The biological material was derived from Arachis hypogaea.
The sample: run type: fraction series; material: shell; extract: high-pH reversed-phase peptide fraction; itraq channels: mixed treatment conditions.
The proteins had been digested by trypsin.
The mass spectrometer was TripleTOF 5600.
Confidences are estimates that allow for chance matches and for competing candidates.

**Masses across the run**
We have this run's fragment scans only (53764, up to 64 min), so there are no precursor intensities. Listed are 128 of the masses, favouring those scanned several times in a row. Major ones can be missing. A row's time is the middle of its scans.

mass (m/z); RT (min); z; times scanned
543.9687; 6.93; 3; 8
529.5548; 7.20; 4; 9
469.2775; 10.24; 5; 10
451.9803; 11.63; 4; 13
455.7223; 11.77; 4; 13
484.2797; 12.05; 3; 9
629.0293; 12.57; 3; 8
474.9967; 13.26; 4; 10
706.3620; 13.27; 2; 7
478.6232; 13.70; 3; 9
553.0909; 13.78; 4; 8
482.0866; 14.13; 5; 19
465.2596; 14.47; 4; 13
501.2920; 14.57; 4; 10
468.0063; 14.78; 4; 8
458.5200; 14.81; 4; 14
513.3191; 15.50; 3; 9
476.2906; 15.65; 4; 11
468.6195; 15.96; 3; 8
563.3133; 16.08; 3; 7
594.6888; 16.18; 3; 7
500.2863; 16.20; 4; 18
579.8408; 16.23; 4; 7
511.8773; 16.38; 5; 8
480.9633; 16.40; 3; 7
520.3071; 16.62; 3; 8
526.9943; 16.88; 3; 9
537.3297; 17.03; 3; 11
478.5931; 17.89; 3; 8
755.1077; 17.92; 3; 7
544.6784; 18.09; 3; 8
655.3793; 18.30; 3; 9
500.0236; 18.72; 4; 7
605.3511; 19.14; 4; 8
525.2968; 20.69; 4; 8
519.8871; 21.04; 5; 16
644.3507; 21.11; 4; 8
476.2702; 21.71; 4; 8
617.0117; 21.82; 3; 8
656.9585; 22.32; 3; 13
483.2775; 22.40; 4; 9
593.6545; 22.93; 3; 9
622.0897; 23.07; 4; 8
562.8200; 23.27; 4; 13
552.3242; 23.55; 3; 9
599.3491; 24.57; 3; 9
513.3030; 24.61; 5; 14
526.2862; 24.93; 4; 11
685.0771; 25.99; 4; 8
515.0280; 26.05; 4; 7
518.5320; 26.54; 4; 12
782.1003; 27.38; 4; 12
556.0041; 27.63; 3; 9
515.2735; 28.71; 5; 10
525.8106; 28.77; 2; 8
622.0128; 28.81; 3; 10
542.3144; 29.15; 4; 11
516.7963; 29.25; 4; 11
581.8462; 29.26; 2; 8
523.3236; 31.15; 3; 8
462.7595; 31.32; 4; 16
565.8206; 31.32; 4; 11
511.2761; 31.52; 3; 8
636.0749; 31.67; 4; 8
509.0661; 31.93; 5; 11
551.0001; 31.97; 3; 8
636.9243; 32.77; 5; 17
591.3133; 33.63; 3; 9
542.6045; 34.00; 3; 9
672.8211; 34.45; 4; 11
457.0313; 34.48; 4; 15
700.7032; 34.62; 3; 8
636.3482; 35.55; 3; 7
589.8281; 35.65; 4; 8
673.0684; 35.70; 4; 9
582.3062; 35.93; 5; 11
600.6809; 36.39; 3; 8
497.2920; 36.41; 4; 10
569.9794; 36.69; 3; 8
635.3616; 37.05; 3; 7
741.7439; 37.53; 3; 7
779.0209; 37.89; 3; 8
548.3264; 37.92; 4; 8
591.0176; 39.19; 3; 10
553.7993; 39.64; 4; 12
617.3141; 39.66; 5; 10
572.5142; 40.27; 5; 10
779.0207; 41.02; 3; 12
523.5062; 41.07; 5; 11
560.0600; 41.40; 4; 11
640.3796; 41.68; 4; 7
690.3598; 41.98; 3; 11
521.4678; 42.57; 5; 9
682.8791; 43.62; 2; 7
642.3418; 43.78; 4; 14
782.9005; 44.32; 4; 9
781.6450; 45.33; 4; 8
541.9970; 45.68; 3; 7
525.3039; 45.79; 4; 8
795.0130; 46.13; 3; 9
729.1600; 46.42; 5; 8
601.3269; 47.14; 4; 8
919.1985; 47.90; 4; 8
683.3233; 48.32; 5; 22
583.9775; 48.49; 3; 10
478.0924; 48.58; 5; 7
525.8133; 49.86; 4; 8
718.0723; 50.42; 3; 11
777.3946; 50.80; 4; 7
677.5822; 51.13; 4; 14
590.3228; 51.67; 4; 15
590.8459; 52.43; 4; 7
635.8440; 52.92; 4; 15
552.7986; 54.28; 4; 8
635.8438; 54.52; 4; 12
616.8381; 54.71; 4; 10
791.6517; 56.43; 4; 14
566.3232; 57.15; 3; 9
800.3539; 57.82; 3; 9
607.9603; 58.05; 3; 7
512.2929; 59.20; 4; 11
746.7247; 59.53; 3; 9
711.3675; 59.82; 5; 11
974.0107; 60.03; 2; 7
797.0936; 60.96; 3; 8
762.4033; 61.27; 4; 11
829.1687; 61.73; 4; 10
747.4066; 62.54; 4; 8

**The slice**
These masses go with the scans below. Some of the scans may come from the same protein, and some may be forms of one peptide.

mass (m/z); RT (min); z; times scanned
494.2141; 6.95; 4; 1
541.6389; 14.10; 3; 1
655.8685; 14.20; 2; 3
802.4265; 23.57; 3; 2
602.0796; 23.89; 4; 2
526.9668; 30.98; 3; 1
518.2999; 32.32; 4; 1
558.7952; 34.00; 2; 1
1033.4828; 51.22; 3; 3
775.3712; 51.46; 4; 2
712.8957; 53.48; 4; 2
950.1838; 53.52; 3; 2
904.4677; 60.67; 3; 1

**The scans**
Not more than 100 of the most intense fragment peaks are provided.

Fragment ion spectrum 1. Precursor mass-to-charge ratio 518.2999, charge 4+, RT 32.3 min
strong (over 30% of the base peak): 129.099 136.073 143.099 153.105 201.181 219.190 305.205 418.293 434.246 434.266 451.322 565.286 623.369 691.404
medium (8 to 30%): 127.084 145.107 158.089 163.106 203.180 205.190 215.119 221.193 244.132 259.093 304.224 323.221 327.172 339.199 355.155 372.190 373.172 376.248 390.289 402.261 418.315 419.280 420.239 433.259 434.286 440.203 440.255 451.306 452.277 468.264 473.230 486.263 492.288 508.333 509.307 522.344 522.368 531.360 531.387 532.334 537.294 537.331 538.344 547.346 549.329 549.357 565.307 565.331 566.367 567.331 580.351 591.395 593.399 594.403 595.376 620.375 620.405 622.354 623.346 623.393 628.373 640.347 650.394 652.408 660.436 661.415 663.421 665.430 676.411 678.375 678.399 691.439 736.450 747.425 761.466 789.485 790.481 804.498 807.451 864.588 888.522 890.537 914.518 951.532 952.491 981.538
What it could be: unknown

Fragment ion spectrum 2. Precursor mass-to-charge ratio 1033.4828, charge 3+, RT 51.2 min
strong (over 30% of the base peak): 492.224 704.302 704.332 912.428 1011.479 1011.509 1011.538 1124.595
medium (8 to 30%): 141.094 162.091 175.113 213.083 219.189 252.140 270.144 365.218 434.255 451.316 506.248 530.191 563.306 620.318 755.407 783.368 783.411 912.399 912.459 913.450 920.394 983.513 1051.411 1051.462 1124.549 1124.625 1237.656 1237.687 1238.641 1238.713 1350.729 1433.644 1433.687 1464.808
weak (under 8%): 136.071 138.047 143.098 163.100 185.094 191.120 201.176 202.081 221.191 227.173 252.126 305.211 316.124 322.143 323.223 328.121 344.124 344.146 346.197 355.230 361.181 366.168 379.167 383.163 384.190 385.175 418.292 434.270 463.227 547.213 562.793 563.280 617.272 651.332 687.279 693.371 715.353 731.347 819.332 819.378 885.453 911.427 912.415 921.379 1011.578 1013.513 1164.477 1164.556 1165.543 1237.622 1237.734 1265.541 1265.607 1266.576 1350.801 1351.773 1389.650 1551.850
What it could be:
1. (+304.21)-EEGYEVILINSNPATIMTDPDMADR, firm, 99%
Fragment annotation:
202.081 internal NS
270.144 internal PAT
305.211 intact tag
316.124 internal NSN
344.146 y6-NH3(2+)
361.181 y3
384.190 internal NPAT
434.255 b1
492.224 y4
530.191 internal PDMAD
563.306 b2
620.318 b3
687.279 y6-NH3
704.302 y6
783.368 b4
819.332 y7
912.428 b5
920.394 y8
1011.479 b6
1051.411 y9
1124.595 b7
1237.656 b8
1265.541 y11
1350.729 b9
1433.644 y13
1464.808 b10
1551.850 b11

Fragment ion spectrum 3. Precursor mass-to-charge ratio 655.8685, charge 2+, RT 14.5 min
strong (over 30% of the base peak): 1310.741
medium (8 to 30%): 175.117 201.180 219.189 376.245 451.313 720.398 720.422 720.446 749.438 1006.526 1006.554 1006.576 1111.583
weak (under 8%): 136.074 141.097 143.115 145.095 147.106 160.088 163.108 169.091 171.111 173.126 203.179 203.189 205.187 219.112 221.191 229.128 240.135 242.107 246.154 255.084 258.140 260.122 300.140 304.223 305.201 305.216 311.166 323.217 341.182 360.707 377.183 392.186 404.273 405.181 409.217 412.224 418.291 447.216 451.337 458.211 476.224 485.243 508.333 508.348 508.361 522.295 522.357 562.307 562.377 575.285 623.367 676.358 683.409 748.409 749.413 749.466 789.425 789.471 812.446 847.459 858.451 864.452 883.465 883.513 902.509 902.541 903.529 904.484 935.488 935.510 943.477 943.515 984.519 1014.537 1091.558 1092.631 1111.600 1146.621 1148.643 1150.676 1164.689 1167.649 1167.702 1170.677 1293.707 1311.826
What it could be:
1. (+304.21)-AADNLIYAR, good, 90%
Fragment annotation:
136.074 imm Y
175.117 y1
229.128 y2-NH3
246.154 y2
376.245 b1
392.186 y3-NH3
409.217 y3
522.295 y4
562.307 b3
676.358 b4
749.438 y6
789.425 b5
864.452 y7
902.509 b6
935.488 y8

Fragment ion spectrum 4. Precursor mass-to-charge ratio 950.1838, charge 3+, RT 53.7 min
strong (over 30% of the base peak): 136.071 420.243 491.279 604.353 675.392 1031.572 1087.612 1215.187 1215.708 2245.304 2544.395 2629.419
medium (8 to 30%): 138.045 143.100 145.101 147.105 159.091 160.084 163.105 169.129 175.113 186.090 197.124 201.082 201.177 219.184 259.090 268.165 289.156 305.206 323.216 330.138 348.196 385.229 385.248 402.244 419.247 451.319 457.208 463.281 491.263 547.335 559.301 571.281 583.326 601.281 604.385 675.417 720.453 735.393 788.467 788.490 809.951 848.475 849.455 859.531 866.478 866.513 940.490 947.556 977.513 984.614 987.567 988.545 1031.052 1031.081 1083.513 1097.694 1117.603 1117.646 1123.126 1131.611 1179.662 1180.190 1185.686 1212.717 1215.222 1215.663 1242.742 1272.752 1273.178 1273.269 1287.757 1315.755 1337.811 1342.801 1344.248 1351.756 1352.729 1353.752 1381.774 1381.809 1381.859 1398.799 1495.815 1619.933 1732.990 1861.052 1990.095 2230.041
What it could be:
1. (+304.21)-DALAIAEEIGYPVVVRPSYVLGGR, firm, 99%
Fragment annotation:
289.156 y3
402.244 y4
420.243 b1
463.281 a2
491.279 b2
604.353 b3
675.392 b4
788.490 b5
809.951 y15(2+)
848.475 y8
859.531 b6
866.513 y16(2+)
988.545 b7
1031.052 y19(2+)
1087.612 y20(2+)
1117.603 b8
1123.126 y21(2+)
1179.662 y22(2+)
1185.686 y11-NH3
1215.187 y23(2+)
1215.663 b20-NH3(2+)
1381.809 y13-NH3
1398.799 y13
1861.052 y17
1990.095 y18
Another precursor seems to contribute: (+304.21)-ELPGVLALDEATPVAV, charge 2, m/z 949.53; its peaks: y4 385.248, b7 984.614, b8 1097.694, b9 1212.717, y14 1351.756

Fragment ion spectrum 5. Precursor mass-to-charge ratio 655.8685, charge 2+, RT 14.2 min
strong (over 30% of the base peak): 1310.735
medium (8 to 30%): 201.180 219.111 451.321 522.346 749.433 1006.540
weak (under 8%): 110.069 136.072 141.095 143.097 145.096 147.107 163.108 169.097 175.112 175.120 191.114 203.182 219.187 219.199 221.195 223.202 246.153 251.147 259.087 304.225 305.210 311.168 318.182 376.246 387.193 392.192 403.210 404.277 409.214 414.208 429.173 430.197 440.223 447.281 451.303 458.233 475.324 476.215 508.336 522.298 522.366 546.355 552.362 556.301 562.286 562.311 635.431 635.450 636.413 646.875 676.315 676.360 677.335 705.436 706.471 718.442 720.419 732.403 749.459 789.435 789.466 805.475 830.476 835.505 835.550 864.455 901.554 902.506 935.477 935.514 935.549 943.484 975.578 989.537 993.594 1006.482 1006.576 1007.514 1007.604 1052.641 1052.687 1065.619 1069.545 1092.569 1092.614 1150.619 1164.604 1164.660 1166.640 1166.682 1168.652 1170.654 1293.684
The same precursor as scan 3 and at about the same time. Recurring here: that scan's b6, y1, y2, y3, y4, y6, y7 and y8.
What it could be:
1. (+304.21)-AADNLIYAR, good, 90%
Fragment annotation:
136.072 imm Y
175.120 y1
246.153 y2
305.210 intact tag
376.246 b1
392.192 y3-NH3
409.214 y3
447.281 b2
522.298 y4
562.311 b3
646.875 parent-H2O(2+)
676.360 b4
732.403 y6-NH3
749.433 y6
789.435 b5
864.455 y7
902.506 b6
935.477 y8

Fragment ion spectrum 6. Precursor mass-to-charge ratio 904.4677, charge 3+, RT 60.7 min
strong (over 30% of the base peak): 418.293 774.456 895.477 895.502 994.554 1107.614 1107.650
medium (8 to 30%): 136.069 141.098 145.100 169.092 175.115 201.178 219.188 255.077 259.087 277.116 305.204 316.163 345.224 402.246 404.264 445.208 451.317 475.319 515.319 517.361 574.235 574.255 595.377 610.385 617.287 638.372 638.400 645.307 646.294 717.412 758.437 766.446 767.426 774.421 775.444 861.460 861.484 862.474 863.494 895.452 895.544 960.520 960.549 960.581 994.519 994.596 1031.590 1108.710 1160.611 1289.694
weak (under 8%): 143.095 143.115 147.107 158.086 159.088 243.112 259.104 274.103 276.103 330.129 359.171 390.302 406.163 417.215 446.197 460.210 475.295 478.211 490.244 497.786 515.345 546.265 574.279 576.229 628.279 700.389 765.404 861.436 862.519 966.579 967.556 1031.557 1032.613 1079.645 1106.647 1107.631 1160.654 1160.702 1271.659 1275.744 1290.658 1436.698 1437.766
What it could be:
1. (+304.21)-IGYQEVIPAFEEAVSGMALGGIR, firm, 99%
Fragment annotation:
276.103 internal SGM
316.163 internal PAF
330.129 internal EEA
345.224 y3
390.302 a1
402.246 y4
406.163 internal FEE
418.293 b1
445.208 internal PAFE
475.319 b2
610.385 a3
638.372 b3
700.389 y7-NH3
717.412 y7
766.446 b4
774.421 y8
861.460 y9
895.477 b5
960.520 y10
994.554 b6
1031.557 y11
1079.645 a7
1107.631 b7
1160.611 y12
1271.659 y13-H2O
1275.744 b9
1436.698 y14

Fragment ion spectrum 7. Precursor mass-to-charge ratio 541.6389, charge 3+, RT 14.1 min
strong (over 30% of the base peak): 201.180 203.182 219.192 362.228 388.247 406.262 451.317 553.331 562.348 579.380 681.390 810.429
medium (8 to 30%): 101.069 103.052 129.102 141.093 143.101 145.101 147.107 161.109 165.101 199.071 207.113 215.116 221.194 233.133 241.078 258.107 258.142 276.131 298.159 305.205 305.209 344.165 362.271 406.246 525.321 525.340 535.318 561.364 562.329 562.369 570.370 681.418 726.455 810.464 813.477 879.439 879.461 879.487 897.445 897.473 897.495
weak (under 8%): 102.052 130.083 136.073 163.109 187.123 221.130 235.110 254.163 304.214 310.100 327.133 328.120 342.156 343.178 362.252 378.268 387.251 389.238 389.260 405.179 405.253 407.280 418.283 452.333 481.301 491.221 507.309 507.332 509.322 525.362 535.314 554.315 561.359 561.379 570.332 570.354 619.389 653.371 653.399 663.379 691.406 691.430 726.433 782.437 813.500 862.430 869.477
What it could be:
1. (+304.21)-TFQESFQK(+304.21), firm, 99%
Fragment annotation:
378.268 a1
405.179 internal FQE
406.262 b1
451.317 y1
525.340 a2
535.318 b2-H2O
553.331 b2
562.348 y2-NH3
579.380 y2
653.399 a3
663.379 b3-H2O
681.390 b3
726.455 y3
782.437 a4
810.429 b4
813.477 y4
869.477 a5
879.461 b5-H2O
897.473 b5

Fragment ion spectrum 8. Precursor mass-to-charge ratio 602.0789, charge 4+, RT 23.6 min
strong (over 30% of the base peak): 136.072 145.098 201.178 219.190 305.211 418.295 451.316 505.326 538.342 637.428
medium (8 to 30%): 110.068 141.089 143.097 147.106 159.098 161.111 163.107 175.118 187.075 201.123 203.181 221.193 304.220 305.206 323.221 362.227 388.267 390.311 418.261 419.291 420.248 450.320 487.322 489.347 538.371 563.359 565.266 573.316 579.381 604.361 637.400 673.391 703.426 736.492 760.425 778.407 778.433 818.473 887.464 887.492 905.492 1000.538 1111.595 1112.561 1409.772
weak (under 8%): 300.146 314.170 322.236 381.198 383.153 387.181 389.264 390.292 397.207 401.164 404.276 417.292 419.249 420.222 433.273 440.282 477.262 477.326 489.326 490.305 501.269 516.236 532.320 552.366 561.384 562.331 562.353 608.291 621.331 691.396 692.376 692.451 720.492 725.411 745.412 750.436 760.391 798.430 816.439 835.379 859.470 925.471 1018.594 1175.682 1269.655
What it could be:
1. (+304.21)-ISPTN(+0.98)SLASSEYNVVSK(+304.21), good, 85%
2. (+304.21)-ISPTNSLASSEYNVVSK(+304.21) at M+1, speculative, 10%
The 1 Da shift has two readings: isotope or deamidation.
Fragment annotation, assuming the first:
305.211 intact tag
401.164 internal SPTN(+0.98)
418.295 b1
451.316 y1
477.326 a2
487.322 b2-H2O
505.326 b2
538.342 y2
637.428 y3
703.426 b4
736.492 y4
887.464 b6-H2O
905.492 b6

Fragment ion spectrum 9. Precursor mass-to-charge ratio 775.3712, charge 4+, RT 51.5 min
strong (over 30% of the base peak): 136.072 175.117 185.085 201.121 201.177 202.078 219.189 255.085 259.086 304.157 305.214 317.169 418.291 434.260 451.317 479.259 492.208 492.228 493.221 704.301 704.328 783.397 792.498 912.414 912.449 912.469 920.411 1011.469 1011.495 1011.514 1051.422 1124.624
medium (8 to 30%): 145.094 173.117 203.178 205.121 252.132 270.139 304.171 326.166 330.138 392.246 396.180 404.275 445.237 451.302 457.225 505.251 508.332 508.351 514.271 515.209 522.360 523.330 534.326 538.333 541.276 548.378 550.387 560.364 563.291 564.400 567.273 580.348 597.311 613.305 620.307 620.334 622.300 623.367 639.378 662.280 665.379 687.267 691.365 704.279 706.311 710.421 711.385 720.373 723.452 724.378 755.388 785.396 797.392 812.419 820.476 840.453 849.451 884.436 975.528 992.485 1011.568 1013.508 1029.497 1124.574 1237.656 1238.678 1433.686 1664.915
The same neutral mass as scan 2, at another charge and at about the same time. Recurring here: that scan's b3, b5, b6, b7, b8, y4, y6 and y9.
What it could be:
1. (+304.21)-EEGYEVILINSNPATIMTDPDMADR, firm, 99%
Fragment annotation:
175.117 y1
305.214 intact tag
434.260 b1
492.228 y4
563.291 b2
620.307 b3
687.267 y6-NH3
704.301 y6
755.388 a4
783.397 b4
912.414 b5
1011.495 b6
1051.422 y9
1124.574 b7
1237.656 b8

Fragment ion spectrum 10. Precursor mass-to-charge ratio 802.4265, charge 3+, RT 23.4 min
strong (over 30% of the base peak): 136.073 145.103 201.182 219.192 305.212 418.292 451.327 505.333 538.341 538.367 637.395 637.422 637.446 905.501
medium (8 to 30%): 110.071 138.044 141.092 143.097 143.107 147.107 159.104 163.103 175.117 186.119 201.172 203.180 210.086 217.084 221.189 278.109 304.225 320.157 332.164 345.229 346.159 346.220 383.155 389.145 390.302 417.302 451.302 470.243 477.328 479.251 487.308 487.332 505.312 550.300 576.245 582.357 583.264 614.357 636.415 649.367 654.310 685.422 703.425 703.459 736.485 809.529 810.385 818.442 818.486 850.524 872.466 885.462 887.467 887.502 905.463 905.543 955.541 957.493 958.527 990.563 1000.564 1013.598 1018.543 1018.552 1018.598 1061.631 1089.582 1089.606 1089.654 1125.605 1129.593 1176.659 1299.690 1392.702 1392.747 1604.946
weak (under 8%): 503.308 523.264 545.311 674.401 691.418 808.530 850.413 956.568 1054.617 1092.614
The same neutral mass as scan 8, at another charge and at about the same time. The peaks in common include scan 8's b1, b2, b4, b6, y1, y2, y3 and y4.
What it could be:
1. (+304.21)-ISPTN(+0.98)SLASSEYNVVSK(+304.21), firm, 99%
Fragment annotation:
136.073 imm Y
305.212 intact tag
390.302 a1
418.292 b1
451.327 y1
477.328 a2
505.333 b2
538.341 y2
637.422 y3
685.422 b4-H2O
703.425 b4
736.485 y4
818.442 b5
850.524 y5
887.467 b6-H2O
905.501 b6
1000.564 b7-H2O
1013.598 y6
1089.606 b8
1125.605 y7-NH3
1176.659 b9
1299.690 y9-NH3
1392.702 b11

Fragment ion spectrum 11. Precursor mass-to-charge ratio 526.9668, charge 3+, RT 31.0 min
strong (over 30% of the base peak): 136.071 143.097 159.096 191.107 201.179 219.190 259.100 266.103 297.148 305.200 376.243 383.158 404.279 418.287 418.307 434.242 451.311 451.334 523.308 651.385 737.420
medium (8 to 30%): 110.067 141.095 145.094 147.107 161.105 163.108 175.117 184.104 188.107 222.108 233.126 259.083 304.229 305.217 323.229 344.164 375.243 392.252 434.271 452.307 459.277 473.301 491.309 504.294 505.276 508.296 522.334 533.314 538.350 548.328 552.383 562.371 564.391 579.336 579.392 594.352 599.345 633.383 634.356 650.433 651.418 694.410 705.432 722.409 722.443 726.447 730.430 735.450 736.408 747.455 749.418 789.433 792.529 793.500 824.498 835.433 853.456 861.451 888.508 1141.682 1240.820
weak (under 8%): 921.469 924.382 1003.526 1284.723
What it could be:
1. (+304.21)-AFAQMFQK(+304.21), good, 90%
Fragment annotation:
376.243 b1
451.311 y1
523.308 b2
594.352 b3
694.410 a4
722.409 b4
726.447 y3
835.433 b5-H2O
853.456 b5

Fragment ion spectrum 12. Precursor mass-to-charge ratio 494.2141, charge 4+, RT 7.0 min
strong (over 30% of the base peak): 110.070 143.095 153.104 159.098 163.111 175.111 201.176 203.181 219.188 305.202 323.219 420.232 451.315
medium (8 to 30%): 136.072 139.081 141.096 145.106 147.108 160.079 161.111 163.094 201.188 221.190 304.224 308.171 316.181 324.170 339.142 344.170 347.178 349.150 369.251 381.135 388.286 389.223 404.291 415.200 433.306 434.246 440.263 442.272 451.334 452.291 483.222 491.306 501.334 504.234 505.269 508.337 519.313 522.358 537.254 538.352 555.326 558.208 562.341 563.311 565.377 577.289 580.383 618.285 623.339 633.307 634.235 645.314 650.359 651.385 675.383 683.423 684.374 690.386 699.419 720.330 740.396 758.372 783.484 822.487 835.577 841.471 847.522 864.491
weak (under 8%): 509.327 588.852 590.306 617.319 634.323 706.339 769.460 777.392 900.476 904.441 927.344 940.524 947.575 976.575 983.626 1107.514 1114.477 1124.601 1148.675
What it could be: no confident match

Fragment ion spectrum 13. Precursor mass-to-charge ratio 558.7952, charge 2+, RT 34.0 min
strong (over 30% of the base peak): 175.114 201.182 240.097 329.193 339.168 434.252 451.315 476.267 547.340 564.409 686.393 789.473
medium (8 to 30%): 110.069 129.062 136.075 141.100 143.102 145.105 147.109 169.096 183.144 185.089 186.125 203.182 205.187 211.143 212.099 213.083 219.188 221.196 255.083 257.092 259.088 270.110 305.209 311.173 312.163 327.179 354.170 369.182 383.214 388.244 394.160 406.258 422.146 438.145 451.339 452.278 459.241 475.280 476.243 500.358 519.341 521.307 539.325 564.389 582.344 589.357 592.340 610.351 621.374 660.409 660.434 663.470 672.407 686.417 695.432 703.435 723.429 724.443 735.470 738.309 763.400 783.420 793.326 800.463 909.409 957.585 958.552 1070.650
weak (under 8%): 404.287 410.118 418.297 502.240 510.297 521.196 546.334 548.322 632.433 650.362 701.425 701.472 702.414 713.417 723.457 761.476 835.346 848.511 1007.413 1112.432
What it could be:
1. (+304.21)-FSAIPDY, fair, 75%
Fragment annotation:
136.075 imm Y
394.160 y3
452.278 b1
521.307 b2-H2O
582.344 a3
592.340 b3-H2O
610.351 b3
723.429 b4

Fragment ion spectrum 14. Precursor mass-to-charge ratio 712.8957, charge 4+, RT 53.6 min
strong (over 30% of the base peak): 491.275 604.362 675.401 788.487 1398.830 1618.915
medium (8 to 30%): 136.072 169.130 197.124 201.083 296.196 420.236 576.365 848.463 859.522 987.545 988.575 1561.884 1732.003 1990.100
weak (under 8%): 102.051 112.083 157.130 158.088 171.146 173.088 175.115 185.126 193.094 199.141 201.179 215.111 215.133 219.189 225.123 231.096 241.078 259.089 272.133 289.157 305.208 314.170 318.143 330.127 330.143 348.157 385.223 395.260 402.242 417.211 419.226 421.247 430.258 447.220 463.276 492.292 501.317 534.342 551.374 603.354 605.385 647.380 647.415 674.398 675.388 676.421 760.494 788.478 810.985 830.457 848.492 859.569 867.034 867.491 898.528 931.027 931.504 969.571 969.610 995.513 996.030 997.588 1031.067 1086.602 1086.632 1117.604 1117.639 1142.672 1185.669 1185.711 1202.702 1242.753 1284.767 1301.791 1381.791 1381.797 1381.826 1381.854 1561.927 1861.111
Same neutral mass as scan 4, at another charge and at about the same time. Shared peaks include that scan's b5, b6, b8, y3, y4, y8, y18 and y19(2+).
What it could be:
1. (+304.21)-DALAIAEEIGYPVVVRPSYVLGGR, firm, 99%
Fragment annotation:
215.111 y2-NH3
272.133 y3-NH3
289.157 y3
296.196 internal PVV
314.170 internal IAE
330.143 internal PSY-H2O
348.157 internal PSY
385.223 y4-NH3
402.242 y4
420.236 b1
463.276 a2
491.275 b2
501.317 y5
576.365 a3
604.362 b3
675.401 b4
760.494 a5
788.478 b5
830.457 y8-H2O
848.463 y8
859.522 b6
931.027 y17(2+)
987.545 y9-NH3
988.575 b7
1031.067 y19(2+)
1086.602 y10-NH3
1117.604 b8
1185.669 y11-NH3
1202.702 y11
1284.767 y12-NH3
1301.791 y12
1381.797 y13-NH3
1398.830 y13
1561.884 y14
1618.915 y15
1732.003 y16
1990.100 y18

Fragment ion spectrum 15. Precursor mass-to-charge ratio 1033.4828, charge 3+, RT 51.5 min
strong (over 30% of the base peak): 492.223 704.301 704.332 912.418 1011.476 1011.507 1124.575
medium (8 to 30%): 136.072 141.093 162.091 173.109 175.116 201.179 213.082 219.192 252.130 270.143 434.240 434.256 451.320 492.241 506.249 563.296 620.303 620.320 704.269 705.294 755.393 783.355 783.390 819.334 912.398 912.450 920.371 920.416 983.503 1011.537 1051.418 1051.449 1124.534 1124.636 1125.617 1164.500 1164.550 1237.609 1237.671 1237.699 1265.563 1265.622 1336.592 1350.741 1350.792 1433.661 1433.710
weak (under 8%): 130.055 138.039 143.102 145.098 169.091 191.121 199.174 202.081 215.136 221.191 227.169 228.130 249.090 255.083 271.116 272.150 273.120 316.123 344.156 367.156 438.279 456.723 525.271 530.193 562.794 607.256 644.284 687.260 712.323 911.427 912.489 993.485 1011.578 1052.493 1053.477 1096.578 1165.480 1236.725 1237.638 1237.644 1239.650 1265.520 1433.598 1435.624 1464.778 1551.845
Same precursor as scan 2 and at about the same time. Recurring here: scan 2's b10, b11, y4, y6, y7, y9, y11 and y13.
What it could be:
1. (+304.21)-EEGYEVILINSNPATIMTDPDMADR, firm, 99%
Fragment annotation:
175.116 y1
202.081 internal NS
270.143 internal PAT
273.120 y2-NH3
316.123 internal NSN
344.156 y3-NH3
434.256 b1
492.223 y4
530.193 internal PDMAD
563.296 b2
607.256 y5
620.320 b3
704.301 y6
755.393 a4
783.390 b4
819.334 y7
912.418 b5
920.371 y8
983.503 a6
993.485 b6-H2O
1011.507 b6
1051.418 y9
1096.578 a7
1124.575 b7
1164.500 y10
1237.671 b8
1265.563 y11
1336.592 y12
1350.741 b9
1433.661 y13
1464.778 b10
1551.845 b11

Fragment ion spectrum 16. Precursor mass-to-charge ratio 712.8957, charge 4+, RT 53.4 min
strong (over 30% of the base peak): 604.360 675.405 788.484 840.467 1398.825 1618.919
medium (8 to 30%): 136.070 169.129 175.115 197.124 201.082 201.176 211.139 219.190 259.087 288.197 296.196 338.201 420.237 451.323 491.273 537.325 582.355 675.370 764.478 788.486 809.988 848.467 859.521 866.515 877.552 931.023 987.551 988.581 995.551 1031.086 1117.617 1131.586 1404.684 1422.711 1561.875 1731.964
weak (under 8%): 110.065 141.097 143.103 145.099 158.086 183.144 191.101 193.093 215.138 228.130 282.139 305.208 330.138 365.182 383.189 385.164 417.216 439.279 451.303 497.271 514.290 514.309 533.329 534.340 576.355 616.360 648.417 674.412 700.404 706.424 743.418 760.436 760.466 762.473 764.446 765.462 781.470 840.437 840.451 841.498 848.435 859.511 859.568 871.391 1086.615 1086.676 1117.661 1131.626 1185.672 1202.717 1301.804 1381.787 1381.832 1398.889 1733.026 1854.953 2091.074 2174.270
The same precursor as scan 14 and at about the same time. Shared peaks include scan 14's b6, b8, y8, y11, y13, y14, y15 and y17(2+).
What it could be:
1. (+304.21)-DALAIAEEIGYPVVVRPSYVLGGR, firm, 99%
Fragment annotation:
296.196 internal PVV
417.216 internal GYPV
420.237 b1
491.273 b2
576.355 a3
604.360 b3
648.417 internal PVVVRP
675.405 b4
788.484 b5
841.498 b6-H2O
848.467 y8
859.521 b6
866.515 y16(2+)
931.023 y17(2+)
987.551 y9-NH3
995.551 y18(2+)
1086.615 y10-NH3
1117.617 b8
1185.672 y11-NH3
1202.717 y11
1381.787 y13-NH3
1398.825 y13
1561.875 y14
1618.919 y15
1731.964 y16

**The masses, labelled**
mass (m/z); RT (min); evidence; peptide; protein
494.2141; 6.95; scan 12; unlabelled; -
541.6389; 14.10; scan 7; (+304.21)-TFQESFQK(+304.21); Carbamoyl phosphate synthase arginine-specific large chain, chloroplastic (A0A445BW99)
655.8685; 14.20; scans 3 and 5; (+304.21)-AADNLIYAR; GS catalytic domain-containing protein (A0A445E722)
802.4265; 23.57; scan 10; (+304.21)-ISPTN(+0.98)SLASSEYNVVSK(+304.21); GS catalytic domain-containing protein (A0A445E722)
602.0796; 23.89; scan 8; (+304.21)-ISPTN(+0.98)SLASSEYNVVSK(+304.21); GS catalytic domain-containing protein (A0A445E722)
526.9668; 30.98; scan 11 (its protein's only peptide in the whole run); (+304.21)-AFAQMFQK(+304.21); Importin N-terminal domain-containing protein (A0A445DAJ0) (rests on one peptide)
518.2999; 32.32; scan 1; unlabelled; -
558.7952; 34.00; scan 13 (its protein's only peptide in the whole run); (+304.21)-FSAIPDY (uncertain); Uncharacterized protein (A0A444YGC9), if the peptide is right (rests on one peptide)
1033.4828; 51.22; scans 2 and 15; (+304.21)-EEGYEVILINSNPATIMTDPDMADR; Carbamoyl phosphate synthase arginine-specific large chain, chloroplastic (A0A445BW99)
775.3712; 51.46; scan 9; (+304.21)-EEGYEVILINSNPATIMTDPDMADR; Carbamoyl phosphate synthase arginine-specific large chain, chloroplastic (A0A445BW99)
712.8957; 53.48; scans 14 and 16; (+304.21)-DALAIAEEIGYPVVVRPSYVLGGR; Carbamoyl phosphate synthase arginine-specific large chain, chloroplastic (A0A445BW99)
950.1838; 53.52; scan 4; (+304.21)-DALAIAEEIGYPVVVRPSYVLGGR; Carbamoyl phosphate synthase arginine-specific large chain, chloroplastic (A0A445BW99)
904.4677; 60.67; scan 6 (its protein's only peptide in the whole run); (+304.21)-IGYQEVIPAFEEAVSGMALGGIR; peptidylprolyl isomerase (A0A445D9U1) (rests on one peptide)

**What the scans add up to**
- Scans 2, 4, 7, 9, 14, 15 and 16: 3 peptides of Carbamoyl phosphate synthase arginine-specific large chain, chloroplastic (Ahy_A08g039279, A0A445BW99). These scans cover residues 128-152, 479-486 and 801-824 of its 1179 residues.
- Scans 3, 5, 8 and 10: 2 peptides of GS catalytic domain-containing protein (Ahy_A02g005534, A0A445E722). These scans cover residues 369-385 and 595-603 of its 828 residues.